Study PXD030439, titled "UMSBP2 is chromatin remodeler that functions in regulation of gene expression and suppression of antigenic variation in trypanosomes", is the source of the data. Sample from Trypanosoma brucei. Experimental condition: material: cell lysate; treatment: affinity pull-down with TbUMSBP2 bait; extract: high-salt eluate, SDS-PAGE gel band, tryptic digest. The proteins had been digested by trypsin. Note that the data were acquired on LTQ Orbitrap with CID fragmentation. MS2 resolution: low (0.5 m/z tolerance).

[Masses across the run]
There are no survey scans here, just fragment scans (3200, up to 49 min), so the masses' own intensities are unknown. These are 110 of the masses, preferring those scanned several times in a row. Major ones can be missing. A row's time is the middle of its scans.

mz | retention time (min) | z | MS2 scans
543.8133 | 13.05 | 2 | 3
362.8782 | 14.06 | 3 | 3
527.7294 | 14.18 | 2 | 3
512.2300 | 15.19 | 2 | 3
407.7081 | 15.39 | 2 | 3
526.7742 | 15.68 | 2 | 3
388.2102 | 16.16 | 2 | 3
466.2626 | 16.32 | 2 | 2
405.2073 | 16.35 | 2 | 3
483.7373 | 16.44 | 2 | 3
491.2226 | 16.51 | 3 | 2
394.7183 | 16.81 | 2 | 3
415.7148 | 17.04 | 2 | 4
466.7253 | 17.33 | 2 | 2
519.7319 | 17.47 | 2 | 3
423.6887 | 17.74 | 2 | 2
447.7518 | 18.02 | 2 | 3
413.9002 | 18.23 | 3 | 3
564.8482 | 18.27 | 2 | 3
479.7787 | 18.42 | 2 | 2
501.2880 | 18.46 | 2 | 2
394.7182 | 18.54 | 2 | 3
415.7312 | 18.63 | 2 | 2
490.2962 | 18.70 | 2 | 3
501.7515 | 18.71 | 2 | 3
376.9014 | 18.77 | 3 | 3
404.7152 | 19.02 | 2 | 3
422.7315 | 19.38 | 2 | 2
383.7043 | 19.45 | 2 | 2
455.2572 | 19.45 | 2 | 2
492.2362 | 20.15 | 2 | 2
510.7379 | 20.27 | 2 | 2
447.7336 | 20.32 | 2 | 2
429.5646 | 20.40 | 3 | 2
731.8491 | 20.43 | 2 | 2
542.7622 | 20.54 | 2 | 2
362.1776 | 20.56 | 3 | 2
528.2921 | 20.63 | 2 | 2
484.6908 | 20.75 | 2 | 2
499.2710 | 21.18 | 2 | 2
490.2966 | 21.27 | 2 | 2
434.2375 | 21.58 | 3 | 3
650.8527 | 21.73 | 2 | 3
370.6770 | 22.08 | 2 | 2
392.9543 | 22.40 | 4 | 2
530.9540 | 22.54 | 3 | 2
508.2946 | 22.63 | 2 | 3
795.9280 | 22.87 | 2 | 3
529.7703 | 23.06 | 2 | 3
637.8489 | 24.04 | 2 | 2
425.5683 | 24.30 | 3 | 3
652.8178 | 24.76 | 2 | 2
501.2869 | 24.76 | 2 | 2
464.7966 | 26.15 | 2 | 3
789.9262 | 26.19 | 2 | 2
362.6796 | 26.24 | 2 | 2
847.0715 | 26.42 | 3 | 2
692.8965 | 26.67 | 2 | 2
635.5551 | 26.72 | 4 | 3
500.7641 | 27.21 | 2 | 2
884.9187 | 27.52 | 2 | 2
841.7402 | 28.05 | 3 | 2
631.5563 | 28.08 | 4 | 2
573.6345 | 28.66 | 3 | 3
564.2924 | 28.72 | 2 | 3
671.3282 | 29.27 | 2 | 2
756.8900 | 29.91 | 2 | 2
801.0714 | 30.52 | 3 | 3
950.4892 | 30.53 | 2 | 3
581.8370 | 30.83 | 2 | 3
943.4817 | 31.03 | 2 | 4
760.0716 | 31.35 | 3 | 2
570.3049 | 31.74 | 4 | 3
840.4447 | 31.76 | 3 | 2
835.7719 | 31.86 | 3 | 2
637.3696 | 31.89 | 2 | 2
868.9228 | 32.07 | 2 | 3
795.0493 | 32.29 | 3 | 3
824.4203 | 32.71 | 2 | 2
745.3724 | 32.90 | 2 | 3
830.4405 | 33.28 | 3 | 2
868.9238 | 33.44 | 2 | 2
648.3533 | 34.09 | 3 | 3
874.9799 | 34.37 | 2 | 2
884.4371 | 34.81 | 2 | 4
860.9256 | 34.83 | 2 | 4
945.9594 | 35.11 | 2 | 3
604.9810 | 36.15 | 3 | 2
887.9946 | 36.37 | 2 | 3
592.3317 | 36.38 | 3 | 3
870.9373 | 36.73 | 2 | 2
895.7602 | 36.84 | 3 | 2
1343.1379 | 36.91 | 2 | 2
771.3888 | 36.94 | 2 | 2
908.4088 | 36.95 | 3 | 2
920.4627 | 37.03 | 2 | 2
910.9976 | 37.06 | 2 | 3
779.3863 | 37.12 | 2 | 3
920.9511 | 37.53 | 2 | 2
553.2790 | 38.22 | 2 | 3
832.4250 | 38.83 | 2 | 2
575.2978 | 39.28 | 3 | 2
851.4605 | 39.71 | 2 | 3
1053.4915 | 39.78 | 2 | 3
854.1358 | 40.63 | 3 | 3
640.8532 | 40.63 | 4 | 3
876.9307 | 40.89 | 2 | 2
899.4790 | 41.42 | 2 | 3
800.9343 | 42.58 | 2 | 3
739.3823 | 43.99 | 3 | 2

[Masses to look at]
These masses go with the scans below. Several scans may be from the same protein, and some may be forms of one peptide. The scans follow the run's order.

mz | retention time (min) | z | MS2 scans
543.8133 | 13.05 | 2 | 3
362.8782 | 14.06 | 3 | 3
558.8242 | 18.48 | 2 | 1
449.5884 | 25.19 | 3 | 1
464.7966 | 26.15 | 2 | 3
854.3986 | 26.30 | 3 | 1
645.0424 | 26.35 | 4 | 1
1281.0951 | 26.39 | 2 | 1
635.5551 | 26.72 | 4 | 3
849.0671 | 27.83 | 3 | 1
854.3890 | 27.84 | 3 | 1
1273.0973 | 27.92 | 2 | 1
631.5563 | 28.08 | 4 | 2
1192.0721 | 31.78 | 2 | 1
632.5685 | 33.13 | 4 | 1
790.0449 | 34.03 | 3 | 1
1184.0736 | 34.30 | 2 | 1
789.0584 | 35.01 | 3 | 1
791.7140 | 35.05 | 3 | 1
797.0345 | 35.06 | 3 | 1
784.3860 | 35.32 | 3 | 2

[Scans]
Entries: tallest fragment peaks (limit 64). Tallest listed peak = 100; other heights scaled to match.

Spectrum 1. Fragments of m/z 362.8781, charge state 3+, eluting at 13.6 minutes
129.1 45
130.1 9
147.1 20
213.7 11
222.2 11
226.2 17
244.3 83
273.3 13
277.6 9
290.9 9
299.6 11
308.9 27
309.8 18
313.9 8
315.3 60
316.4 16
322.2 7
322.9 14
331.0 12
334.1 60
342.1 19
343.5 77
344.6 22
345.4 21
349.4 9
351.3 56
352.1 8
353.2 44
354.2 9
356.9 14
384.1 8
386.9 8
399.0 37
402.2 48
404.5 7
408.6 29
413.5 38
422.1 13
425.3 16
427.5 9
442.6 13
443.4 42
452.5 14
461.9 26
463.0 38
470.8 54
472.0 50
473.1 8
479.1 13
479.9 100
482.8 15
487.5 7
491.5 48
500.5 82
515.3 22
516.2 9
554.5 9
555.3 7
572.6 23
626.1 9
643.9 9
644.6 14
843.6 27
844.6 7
Best match: SGKELEKAPK [confident]
Assigned peaks:
mz,ion
147.1,y1
226.2,y2-18
244.3,y2
273.3,b3
315.3,y3
322.9,b6^2
334.1,y9^3
343.5,y6^2
386.9,b7^2
402.2,b4
413.5,b8-18^2
425.3,y4-18
443.4,y4
461.9,b9-18^2
470.8,b9^2
500.5,y9^2
515.3,b5
516.2,b5 isotope
572.6,y5
644.6,b6
843.6,b8
844.6,b8 isotope

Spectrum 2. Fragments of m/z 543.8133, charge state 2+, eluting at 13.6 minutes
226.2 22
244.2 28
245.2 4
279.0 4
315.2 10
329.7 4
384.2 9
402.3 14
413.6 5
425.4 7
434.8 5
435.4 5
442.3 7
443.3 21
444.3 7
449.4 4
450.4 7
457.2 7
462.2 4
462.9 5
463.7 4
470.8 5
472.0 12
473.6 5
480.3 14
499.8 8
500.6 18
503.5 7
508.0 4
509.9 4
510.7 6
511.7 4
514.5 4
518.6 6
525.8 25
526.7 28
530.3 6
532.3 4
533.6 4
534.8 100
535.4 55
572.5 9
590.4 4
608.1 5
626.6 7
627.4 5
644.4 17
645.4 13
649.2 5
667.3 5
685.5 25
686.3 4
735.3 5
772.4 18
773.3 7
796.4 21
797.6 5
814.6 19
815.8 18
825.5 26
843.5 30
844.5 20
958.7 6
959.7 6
Same neutral mass as scan 1, in a different charge state and at about the same time. The peaks in common include scan 1's b4, b6, b8, y2, y3, y4, y5 and y9^2.
Best match: SGKELEKAPK [confident]
Assigned peaks:
mz,ion
226.2,y2-18
244.2,y2
315.2,y3
384.2,b4-18
402.3,b4
425.4,y4-18
443.3,y4
444.3,y4 isotope
472.0,y8^2
500.6,y9^2
534.8,precursor-18^2
572.5,y5
644.4,b6
685.5,y6
772.4,b7
773.3,b7 isotope
796.4,y7-18
814.6,y7
825.5,b8-18
843.5,b8
844.5,b8 isotope

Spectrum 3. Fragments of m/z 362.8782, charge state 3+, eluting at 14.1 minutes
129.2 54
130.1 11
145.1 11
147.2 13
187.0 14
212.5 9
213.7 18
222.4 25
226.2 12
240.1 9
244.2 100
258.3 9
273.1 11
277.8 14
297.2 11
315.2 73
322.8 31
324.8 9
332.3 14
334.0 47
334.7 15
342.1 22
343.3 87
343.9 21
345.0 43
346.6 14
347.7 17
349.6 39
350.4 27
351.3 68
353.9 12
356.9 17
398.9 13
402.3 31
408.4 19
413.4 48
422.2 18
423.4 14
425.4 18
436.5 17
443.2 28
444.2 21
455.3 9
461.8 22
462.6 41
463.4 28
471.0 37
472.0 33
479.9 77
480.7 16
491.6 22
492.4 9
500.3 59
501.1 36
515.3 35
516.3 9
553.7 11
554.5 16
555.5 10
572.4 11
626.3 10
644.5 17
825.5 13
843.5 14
The same precursor as scan 1. Recurring here: scan 1's y1, y2, y3, y4, y5, y6^2, y9^2 and y9^3.
Best match: SGKELEKAPK [confident]
Assigned peaks:
mz,ion
129.2,y1-18
145.1,b2
147.2,y1
222.4,y4^2
226.2,y2-18
244.2,y2
258.3,b5^2 or b7^3
273.1,b3
297.2,y3-18
315.2,y3
322.8,b6^2
334.0,y9^3
343.3,y6^2
356.9,precursor-18^3
402.3,b4
413.4,b8-18^2
422.2,b8^2
443.2,y4
471.0,b9^2
500.3,y9^2
515.3,b5
516.3,b5 isotope
572.4,y5
825.5,b8-18
843.5,b8

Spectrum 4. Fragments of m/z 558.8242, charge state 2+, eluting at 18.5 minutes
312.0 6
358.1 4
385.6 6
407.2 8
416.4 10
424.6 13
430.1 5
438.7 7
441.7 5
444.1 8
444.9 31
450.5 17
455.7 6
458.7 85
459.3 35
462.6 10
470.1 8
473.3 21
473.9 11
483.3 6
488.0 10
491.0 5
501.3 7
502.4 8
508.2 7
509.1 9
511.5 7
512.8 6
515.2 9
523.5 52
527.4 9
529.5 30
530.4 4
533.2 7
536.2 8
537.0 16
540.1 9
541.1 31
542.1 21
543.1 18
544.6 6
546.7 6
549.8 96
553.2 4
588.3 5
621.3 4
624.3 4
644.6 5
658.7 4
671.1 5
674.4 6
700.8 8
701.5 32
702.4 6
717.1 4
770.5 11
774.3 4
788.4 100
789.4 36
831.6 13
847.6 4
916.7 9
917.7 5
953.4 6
Best match: SIKSGDAAIVR [confident]
Assigned peaks:
mz,ion
416.4,b4
458.7,y9^2 or y4
473.3,b5
529.5,y5
530.4,y5 isotope
549.8,precursor-18^2
588.3,b6
644.6,y6
701.5,y7
770.5,y8-18
788.4,y8
789.4,y8 isotope
916.7,y9
917.7,y9 isotope

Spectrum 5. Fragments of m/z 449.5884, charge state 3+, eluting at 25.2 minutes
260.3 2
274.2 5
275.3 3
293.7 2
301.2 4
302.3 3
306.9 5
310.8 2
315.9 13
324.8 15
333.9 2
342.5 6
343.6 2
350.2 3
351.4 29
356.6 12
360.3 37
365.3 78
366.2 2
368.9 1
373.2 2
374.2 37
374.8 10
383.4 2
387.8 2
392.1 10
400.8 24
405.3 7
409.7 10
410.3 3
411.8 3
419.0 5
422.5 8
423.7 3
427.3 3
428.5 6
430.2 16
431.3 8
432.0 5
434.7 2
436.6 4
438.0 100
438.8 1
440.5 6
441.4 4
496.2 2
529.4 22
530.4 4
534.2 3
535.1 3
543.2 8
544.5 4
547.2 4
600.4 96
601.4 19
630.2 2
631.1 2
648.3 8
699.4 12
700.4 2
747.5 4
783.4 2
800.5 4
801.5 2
Best match: DM(+15.99)RQTVAVGIIK [confident]
Assigned peaks:
mz,ion
324.8,b5^2
350.2,y7^2
365.3,b6-18^2
374.2,b6^2
400.8,y8^2 or b7-18^2
409.7,b7^2
430.2,y4
529.4,y5
530.4,y5 isotope
543.2,y10^2
544.5,b10^2
547.2,b4
600.4,y6
601.4,y6 isotope
630.2,b5-18
648.3,b5
699.4,y7
700.4,y7 isotope
747.5,b6
800.5,y8
801.5,y8 isotope

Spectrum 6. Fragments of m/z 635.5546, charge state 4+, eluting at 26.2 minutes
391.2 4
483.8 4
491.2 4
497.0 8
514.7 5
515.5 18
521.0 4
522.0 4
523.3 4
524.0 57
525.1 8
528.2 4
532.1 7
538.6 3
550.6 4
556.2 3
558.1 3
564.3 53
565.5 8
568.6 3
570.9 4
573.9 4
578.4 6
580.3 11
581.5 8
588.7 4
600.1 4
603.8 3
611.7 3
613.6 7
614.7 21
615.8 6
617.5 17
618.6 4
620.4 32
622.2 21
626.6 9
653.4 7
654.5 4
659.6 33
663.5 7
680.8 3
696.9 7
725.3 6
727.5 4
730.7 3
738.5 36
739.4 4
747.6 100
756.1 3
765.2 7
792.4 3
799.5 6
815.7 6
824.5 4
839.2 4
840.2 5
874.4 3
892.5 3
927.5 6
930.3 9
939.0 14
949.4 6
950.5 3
Best match: SIEM(+15.99)HHEQLAEATPGDNVGFNVK [fairly confident]
Assigned peaks:
mz,ion
524.0,y10^2
564.3,y5
565.5,y5 isotope
626.6,b17^3
659.6,b18^3
663.5,y6
738.5,b13-18^2
747.6,b13^2
892.5,y8
930.3,b17-18^2 or b17-17^2
939.0,b17^2

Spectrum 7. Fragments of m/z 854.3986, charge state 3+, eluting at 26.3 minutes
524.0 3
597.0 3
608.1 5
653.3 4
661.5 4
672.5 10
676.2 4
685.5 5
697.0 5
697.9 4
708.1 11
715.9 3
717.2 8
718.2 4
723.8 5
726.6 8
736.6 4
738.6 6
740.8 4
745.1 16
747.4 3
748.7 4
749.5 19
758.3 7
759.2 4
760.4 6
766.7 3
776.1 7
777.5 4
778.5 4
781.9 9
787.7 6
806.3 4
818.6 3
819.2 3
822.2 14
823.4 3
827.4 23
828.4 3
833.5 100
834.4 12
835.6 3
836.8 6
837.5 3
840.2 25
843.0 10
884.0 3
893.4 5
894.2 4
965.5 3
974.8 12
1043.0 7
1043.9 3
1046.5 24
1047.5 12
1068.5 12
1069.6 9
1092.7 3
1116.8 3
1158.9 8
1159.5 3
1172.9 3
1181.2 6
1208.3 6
Best match: SIEM(+15.99)HHEQLAEATPGDNVGFNVK + a sodium ion in place of a proton (+21.982 Da) (site open) [fairly confident]
Assigned peaks:
mz,ion
672.5,b11^2
708.1,b12^2
745.1,y20^3
749.5,b13-18^2
974.8,y18^2
1043.0,y19^2
1046.5,y10
1047.5,y10 isotope
1181.2,y21^2

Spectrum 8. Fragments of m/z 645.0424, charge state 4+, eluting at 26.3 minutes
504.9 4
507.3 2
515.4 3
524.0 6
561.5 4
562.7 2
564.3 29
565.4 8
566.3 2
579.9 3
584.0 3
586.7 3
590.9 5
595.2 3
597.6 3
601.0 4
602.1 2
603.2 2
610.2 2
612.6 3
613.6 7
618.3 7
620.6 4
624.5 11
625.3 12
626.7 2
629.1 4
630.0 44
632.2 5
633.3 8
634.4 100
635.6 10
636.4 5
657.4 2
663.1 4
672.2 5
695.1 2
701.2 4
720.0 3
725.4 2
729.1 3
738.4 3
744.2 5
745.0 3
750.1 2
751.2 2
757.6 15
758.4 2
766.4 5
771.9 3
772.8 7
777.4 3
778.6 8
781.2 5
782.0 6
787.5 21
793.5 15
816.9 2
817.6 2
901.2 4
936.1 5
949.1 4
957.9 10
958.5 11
Best match: SIEM(+15.99)HHEQLAEATPGDNVGFNVK plus a calcium ion in place of two protons (+37.947 Da), site not determined [fairly confident]
Assigned peaks:
mz,ion
507.3,y4
564.3,y5
565.4,y5 isotope
757.6,b13-18^2
777.4,y7
957.9,b17^2

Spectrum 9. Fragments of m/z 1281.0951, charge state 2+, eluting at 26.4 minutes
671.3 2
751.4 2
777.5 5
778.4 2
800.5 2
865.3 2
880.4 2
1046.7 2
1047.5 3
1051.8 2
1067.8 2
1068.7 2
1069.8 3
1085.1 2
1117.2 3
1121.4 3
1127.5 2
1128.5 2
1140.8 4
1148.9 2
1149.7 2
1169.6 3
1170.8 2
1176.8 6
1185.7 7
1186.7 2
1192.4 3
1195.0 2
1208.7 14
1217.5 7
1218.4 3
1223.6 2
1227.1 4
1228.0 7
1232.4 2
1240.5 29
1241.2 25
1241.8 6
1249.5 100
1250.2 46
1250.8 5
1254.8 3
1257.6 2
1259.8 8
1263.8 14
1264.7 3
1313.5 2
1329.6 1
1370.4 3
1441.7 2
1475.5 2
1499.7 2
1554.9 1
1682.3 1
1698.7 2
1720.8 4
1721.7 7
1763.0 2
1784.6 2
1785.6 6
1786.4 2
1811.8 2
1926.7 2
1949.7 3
Best match: SIEM(+15.99)HHEQLAEATPGDNVGFNVK with a sodium ion in place of a proton (+21.982 Da) (unlocalised) [tentative]
Assigned peaks:
mz,ion
777.5,y7
778.4,y7 isotope
1068.7,y10
1121.4,b9
1169.6,y11
1192.4,b10
1240.5,y12

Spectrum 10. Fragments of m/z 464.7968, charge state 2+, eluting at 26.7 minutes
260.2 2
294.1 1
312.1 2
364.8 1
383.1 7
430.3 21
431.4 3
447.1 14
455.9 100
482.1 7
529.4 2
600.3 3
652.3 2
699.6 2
Best match: QTVAVGIIK [confident]
Assigned peaks:
mz,ion
260.2,y2
312.1,b3-17
383.1,b4-17
430.3,y4
431.4,y4 isotope
455.9,precursor-18^2
600.3,y6

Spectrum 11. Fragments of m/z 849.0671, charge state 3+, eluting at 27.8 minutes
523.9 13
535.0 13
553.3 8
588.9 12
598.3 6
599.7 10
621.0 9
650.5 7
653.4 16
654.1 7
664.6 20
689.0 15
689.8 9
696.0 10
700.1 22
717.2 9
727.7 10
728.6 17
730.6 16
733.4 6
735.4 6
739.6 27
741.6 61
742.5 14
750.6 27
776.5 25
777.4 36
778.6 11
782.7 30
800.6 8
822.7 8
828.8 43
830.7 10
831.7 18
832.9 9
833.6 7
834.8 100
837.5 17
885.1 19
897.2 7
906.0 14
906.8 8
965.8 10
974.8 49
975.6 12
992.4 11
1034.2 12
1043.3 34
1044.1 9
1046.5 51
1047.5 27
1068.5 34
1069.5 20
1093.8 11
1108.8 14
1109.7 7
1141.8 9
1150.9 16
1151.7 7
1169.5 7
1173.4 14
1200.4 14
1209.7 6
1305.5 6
Compared with scan 7, this peptide measures about 15.99 Da lighter. Recurring here: that scan's y18^2 and y19^2. Moved by the same mass, divided by the ion's charge: that scan's y21^2 to 1173.4.
Best match: SIEMHHEQLAEATPGDNVGFNVK and a sodium ion in place of a proton (+21.982 Da), position not fixed by the fragments [fairly confident]
Assigned peaks:
mz,ion
535.0,y10^2
553.3,b9^2
588.9,b10^2
598.3,b5
621.0,y12^2
653.4,b11^2
689.0,b12^2
696.0,y19^3
735.4,b6
739.6,b13^2 or y20^3
777.4,y7
778.6,y7 isotope
800.6,b22^3
885.1,b16^2
906.0,y17^2
974.8,y18^2
992.4,b8
1043.3,y19^2
1068.5,y10
1069.5,y10 isotope
1093.8,b20^2
1108.8,y20^2
1150.9,b21^2
1169.5,y11
1173.4,y21^2
1200.4,b22^2
1305.5,b11

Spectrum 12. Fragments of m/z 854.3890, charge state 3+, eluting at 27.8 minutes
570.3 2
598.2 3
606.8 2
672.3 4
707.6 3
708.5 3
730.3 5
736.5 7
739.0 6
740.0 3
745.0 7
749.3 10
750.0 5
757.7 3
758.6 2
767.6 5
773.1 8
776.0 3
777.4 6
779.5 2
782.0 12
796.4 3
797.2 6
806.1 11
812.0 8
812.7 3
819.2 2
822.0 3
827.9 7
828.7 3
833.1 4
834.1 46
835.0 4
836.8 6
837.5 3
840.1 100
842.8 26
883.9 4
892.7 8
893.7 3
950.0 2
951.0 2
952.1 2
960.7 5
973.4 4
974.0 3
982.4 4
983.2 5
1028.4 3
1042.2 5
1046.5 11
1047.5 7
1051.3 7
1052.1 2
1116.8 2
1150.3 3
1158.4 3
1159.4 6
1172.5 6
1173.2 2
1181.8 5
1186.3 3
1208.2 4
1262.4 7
Best match: unidentified

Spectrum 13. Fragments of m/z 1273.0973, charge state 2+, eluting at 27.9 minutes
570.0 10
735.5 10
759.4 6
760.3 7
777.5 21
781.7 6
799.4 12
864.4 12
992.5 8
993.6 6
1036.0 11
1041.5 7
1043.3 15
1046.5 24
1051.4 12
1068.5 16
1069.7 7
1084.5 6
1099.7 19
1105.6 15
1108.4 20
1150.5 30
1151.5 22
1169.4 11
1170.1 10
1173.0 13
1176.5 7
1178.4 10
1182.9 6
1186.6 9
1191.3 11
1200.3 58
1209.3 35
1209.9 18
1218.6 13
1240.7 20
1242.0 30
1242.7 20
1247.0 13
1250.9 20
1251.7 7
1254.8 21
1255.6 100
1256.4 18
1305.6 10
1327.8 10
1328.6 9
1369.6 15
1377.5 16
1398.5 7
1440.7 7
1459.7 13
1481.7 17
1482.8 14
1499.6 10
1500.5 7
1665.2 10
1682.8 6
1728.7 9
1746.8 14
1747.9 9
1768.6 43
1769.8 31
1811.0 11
Same neutral mass as scan 11, at another charge and at about the same time. The peaks in common include scan 11's b11, b21^2, b22^2, y7, y10, y11, y19^2 and y21^2.
Best match: SIEMHHEQLAEATPGDNVGFNVK with a sodium ion in place of a proton (+21.982 Da) (unlocalised) [fairly confident]
Assigned peaks:
mz,ion
735.5,b6
759.4,y7-18
760.3,y7-17
777.5,y7
864.4,b7
992.5,b8
993.6,b8 isotope
1043.3,y19^2
1051.4,y10-17
1068.5,y10
1069.7,y10 isotope
1084.5,b20-18^2
1099.7,y20-18^2
1105.6,b9
1150.5,b21^2
1169.4,y11
1173.0,y21^2
1176.5,b10
1200.3,b22^2
1240.7,y12
1305.6,b11
1369.6,y13
1440.7,y14
1459.7,b13-18
1768.6,b16
1769.8,b16 isotope
1811.0,y17

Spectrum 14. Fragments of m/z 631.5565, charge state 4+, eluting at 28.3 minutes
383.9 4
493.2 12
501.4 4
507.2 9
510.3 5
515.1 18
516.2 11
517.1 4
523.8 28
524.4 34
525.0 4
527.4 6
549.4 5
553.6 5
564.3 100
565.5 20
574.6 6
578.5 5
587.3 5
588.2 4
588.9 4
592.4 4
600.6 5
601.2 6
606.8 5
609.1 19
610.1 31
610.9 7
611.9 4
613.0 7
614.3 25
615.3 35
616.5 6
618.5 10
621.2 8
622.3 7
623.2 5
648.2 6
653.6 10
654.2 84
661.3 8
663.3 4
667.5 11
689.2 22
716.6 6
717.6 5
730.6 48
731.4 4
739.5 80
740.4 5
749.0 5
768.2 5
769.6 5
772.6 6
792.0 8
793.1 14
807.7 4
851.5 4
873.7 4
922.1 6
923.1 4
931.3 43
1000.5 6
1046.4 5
Against scan 6, the neutral mass is about 15.99 Da lighter. Recurring here: scan 6's y5, y6 and y10^2. Shifted by that mass, divided by the ion's charge: that scan's b13^2 to 739.5, b17^2 to 931.3, b17^3 to 621.2, b18^3 to 654.2.
Best match: SIEMHHEQLAEATPGDNVGFNVK [fairly confident]
Assigned peaks:
mz,ion
493.2,b13^3
507.2,y4
523.8,y10^2
564.3,y5
565.5,y5 isotope
610.1,y12^2
621.2,b17^3
653.6,b11^2
654.2,b18^3
663.3,y6
689.2,b12^2
730.6,b13-18^2
739.5,b13^2
793.1,b22^3
931.3,b17^2
1046.4,y10

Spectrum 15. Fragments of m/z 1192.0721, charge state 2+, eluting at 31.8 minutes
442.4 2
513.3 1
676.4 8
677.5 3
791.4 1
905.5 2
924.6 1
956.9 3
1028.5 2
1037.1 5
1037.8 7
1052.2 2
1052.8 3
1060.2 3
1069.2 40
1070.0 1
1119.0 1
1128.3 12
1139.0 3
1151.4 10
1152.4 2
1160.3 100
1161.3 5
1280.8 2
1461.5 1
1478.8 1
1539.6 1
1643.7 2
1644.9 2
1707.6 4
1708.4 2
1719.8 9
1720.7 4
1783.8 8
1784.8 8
Best match: M(+15.99)VPQKPM(+15.99)C(+57.02)VEVFNDYAPLGR [confident]
Assigned peaks:
mz,ion
442.4,y4
513.3,y5
676.4,y6
677.5,y6 isotope
791.4,y7
905.5,y8
956.9,y16^2
1052.8,y9
1060.2,y18-18^2
1069.2,y18^2
1151.4,y10
1152.4,y10 isotope
1280.8,y11
1478.8,b12
1707.6,b14
1708.4,b14 isotope
1783.8,y15
1784.8,y15 isotope

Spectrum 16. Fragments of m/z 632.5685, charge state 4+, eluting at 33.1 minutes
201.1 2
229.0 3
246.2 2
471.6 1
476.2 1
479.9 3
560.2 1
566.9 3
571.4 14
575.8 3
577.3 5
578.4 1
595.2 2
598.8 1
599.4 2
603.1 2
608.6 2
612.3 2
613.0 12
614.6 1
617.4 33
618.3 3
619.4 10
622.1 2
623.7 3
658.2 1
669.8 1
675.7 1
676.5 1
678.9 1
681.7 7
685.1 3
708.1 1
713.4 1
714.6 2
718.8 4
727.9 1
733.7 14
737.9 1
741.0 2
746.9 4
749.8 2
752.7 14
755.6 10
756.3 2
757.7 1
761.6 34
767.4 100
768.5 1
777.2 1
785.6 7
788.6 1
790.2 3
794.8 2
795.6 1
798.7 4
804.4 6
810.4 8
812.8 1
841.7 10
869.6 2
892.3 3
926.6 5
Best match: VETGVMKPGDVVTFAPANVTTEVK with a calcium ion in place of two protons (+37.947 Da) (unlocalised) [fairly confident]
Assigned peaks:
mz,ion
479.9,y9^2
577.3,y5
578.4,y5 isotope
617.4,b6
618.3,b6 isotope
733.7,y21^3
767.4,y22^3
785.6,b15^2
810.4,y23^3
869.6,b17^2
892.3,y17^2
926.6,b18^2

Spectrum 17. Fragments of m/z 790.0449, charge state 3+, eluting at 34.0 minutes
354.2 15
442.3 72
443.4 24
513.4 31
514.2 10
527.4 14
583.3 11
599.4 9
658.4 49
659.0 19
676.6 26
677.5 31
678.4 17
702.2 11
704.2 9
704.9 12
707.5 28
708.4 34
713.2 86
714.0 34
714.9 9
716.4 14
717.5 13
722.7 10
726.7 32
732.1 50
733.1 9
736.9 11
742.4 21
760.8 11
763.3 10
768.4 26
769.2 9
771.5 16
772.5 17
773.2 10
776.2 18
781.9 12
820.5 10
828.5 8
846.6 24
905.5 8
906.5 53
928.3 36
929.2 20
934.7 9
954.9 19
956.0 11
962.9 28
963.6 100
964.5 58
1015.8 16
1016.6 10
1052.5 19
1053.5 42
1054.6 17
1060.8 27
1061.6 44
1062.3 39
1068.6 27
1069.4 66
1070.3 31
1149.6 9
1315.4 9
Against scan 15, this peptide measures about 15.02 Da lighter. Recurring here: scan 15's y4, y5 and y6. Moved by the same mass, divided by the ion's charge: scan 15's y18^2 to 1061.6.
Best match: M(+15.99)VPQKPMC(+57.02)VEVFN(+0.98)DYAPLGR [tentative] or MVPQKPM(+15.99)C(+57.02)VEVFN(+0.98)DYAPLGR [doubtful]
Assigned peaks (top candidate):
mz,ion
442.3,y4
443.4,y4 isotope
513.4,y5
514.2,y5 isotope
527.4,y9^2
583.3,b5-17
658.4,b11^2 or y6-18
676.6,y6
708.4,y18^3
732.1,b12^2
828.5,b7
906.5,y8
928.3,b15^2
1053.5,y9
1054.6,y9 isotope
1061.6,y18^2
1069.4,b18^2

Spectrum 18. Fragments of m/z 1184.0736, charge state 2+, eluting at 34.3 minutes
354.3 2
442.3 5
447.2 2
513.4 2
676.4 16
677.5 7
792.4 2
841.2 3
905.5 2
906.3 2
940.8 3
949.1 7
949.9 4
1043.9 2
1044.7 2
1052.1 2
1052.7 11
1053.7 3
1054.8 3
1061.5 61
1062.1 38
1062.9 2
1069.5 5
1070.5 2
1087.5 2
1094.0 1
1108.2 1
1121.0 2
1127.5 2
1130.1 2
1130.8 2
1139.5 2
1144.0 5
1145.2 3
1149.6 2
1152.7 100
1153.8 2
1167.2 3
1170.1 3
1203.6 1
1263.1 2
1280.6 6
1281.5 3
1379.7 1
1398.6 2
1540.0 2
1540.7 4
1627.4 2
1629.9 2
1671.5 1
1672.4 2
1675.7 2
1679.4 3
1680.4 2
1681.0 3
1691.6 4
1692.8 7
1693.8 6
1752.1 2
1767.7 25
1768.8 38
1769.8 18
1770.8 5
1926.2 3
Relative to scan 15, the neutral mass is about 16.00 Da lighter. The peaks in common include scan 15's y4, y6, y8, y9 and y11. Shifted by that mass, divided by the ion's charge: scan 15's b14 to 1691.6, y15 to 1767.7, y18^2 to 1061.5.
Best match: M(+15.99)VPQKPMC(+57.02)VEVFNDYAPLGR [confident]
Assigned peaks:
mz,ion
442.3,y4
676.4,y6
677.5,y6 isotope
905.5,y8
1052.7,y9
1053.7,y9 isotope
1061.5,y18^2
1069.5,b9-18
1280.6,y11
1281.5,y11 isotope
1691.6,b14
1767.7,y15

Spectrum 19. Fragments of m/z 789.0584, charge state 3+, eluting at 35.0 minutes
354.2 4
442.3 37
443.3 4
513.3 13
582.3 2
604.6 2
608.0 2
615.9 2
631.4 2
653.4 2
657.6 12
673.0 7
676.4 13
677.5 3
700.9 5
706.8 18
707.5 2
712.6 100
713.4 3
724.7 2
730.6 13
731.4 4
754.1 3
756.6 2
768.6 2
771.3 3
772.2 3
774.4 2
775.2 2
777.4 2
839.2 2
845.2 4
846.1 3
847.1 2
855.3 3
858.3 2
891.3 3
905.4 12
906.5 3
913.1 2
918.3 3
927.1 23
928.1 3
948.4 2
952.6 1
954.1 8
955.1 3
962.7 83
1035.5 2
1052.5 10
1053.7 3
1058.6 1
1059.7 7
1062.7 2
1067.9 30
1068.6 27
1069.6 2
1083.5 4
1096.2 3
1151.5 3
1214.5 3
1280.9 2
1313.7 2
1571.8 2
Against scan 18, this peptide measures about 1.98 Da lighter. Shared peaks include scan 18's y4, y6, y8 and y9.
Best match: MVPQKPMC(+71.04)VEVFNDYAPLGR [leaning]
Assigned peaks:
mz,ion
442.3,y4
443.3,y4 isotope
513.3,y5
657.6,b11^2
676.4,y6
677.5,y6 isotope
706.8,y18-17^3 or y18-18^3
712.6,y18^3
891.3,y15^2
905.4,y8
906.5,y8 isotope
927.1,b15^2
962.7,b16^2
1052.5,y9
1053.7,y9 isotope
1067.9,y18^2 or b18^2
1096.2,b19^2
1151.5,y10
1214.5,b10
1313.7,b11

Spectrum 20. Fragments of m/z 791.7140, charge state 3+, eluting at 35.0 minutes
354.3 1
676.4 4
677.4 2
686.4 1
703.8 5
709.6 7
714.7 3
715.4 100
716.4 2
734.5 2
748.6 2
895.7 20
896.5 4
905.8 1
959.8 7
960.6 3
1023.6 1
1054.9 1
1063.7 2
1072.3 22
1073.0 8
Best match: MVPQKPMC(+57.02)VEVFNDYAPLGR + a sodium ion in place of a proton (+21.982 Da) (site open) [tentative]
Assigned peaks:
mz,ion
676.4,y6
715.4,y18^3
895.7,y15^2
959.8,y16^2
1072.3,y18^2

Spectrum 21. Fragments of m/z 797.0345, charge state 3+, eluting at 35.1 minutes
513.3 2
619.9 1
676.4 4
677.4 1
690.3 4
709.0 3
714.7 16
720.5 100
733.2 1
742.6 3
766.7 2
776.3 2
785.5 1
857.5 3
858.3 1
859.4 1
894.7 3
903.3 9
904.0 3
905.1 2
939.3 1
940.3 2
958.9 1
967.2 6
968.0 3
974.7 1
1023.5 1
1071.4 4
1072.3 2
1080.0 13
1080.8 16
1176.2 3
Best match: MVPQKPMC(+57.02)VEVFNDYAPLGR and a calcium ion in place of two protons (+37.947 Da), position not fixed by the fragments [fairly confident]
Assigned peaks:
mz,ion
676.4,y6
677.4,y6 isotope
714.7,y18-18^3 or y18-17^3
720.5,y18^3
857.5,b14^2
903.3,y15^2
967.2,y16^2
1080.0,y18^2 or b18^2

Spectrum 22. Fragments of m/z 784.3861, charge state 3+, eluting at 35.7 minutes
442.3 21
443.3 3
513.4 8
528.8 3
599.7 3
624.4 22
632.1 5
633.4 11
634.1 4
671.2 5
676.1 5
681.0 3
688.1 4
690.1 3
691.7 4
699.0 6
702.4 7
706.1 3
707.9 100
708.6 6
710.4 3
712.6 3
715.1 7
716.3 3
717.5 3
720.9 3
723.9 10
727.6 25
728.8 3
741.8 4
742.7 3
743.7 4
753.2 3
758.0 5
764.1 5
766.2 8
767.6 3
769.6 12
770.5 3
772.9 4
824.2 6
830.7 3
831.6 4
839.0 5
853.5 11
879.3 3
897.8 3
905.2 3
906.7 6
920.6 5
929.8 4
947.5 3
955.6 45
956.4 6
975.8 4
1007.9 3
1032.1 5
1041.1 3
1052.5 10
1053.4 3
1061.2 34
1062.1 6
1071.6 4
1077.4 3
Against scan 18, this peptide measures about 16.00 Da lighter. Shared peaks include scan 18's y4, y9 and y18^2.
Best match: MVPQKPMC(+57.02)VEVFNDYAPLGR [confident]
Assigned peaks:
mz,ion
442.3,y4
443.3,y4 isotope
513.4,y5
707.9,y18^3
723.9,b12^2
955.6,b16^2
1052.5,y9
1053.4,y9 isotope
1061.2,y18^2
1071.6,b9

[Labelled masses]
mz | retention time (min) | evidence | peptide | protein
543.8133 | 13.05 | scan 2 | SGKELEKAPK | TEF1
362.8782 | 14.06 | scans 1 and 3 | SGKELEKAPK | TEF1
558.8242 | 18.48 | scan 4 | SIKSGDAAIVR | TEF1
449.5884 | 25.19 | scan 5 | DM(+15.99)RQTVAVGIIK | TEF1
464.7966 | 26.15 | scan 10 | QTVAVGIIK | TEF1
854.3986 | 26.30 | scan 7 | SIEM(+15.99)HHEQLAEATPGDNVGFNVK with a sodium ion in place of a proton (+21.982 Da) (unlocalised) | TEF1
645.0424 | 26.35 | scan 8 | SIEM(+15.99)HHEQLAEATPGDNVGFNVK with a calcium ion in place of two protons (+37.947 Da) (unlocalised) | TEF1
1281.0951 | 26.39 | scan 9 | SIEM(+15.99)HHEQLAEATPGDNVGFNVK plus a sodium ion in place of a proton (+21.982 Da), site not determined (only a guess) | TEF1, if the peptide is right
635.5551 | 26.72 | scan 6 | SIEM(+15.99)HHEQLAEATPGDNVGFNVK | TEF1
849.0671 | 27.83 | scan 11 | SIEMHHEQLAEATPGDNVGFNVK plus a sodium ion in place of a proton (+21.982 Da), site not determined | TEF1
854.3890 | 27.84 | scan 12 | not assigned | -
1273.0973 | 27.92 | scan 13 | SIEMHHEQLAEATPGDNVGFNVK and a sodium ion in place of a proton (+21.982 Da), position not fixed by the fragments | TEF1
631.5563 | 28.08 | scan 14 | SIEMHHEQLAEATPGDNVGFNVK | TEF1
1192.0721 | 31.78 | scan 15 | M(+15.99)VPQKPM(+15.99)C(+57.02)VEVFNDYAPLGR | TEF1
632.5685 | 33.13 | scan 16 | VETGVMKPGDVVTFAPANVTTEVK and a calcium ion in place of two protons (+37.947 Da), position not fixed by the fragments | TEF1
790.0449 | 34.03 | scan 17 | M(+15.99)VPQKPMC(+57.02)VEVFN(+0.98)DYAPLGR (site uncertain) | TEF1
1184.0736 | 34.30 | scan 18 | M(+15.99)VPQKPMC(+57.02)VEVFNDYAPLGR | TEF1
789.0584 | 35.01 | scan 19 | MVPQKPMC(+71.04)VEVFNDYAPLGR (uncertain) | TEF1, if the peptide is right
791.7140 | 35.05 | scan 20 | MVPQKPMC(+57.02)VEVFNDYAPLGR + a sodium ion in place of a proton (+21.982 Da) (site open) (only a guess) | TEF1, if the peptide is right
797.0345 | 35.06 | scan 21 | MVPQKPMC(+57.02)VEVFNDYAPLGR with a calcium ion in place of two protons (+37.947 Da) (unlocalised) | TEF1
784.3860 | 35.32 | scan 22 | MVPQKPMC(+57.02)VEVFNDYAPLGR | TEF1

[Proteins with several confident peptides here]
- Scans 1, 2, 3, 4, 5, 6, 7, 8, 10, 11, 13, 14, 15, 16, 17, 18, 21 and 22: 7 peptides of Elongation factor 1-alpha 1 (TEF1, P86934). These scans cover residues 255-301, 371-411 and 416-427 of its 449 residues. Scans 9, 19 and 20 may belong here too.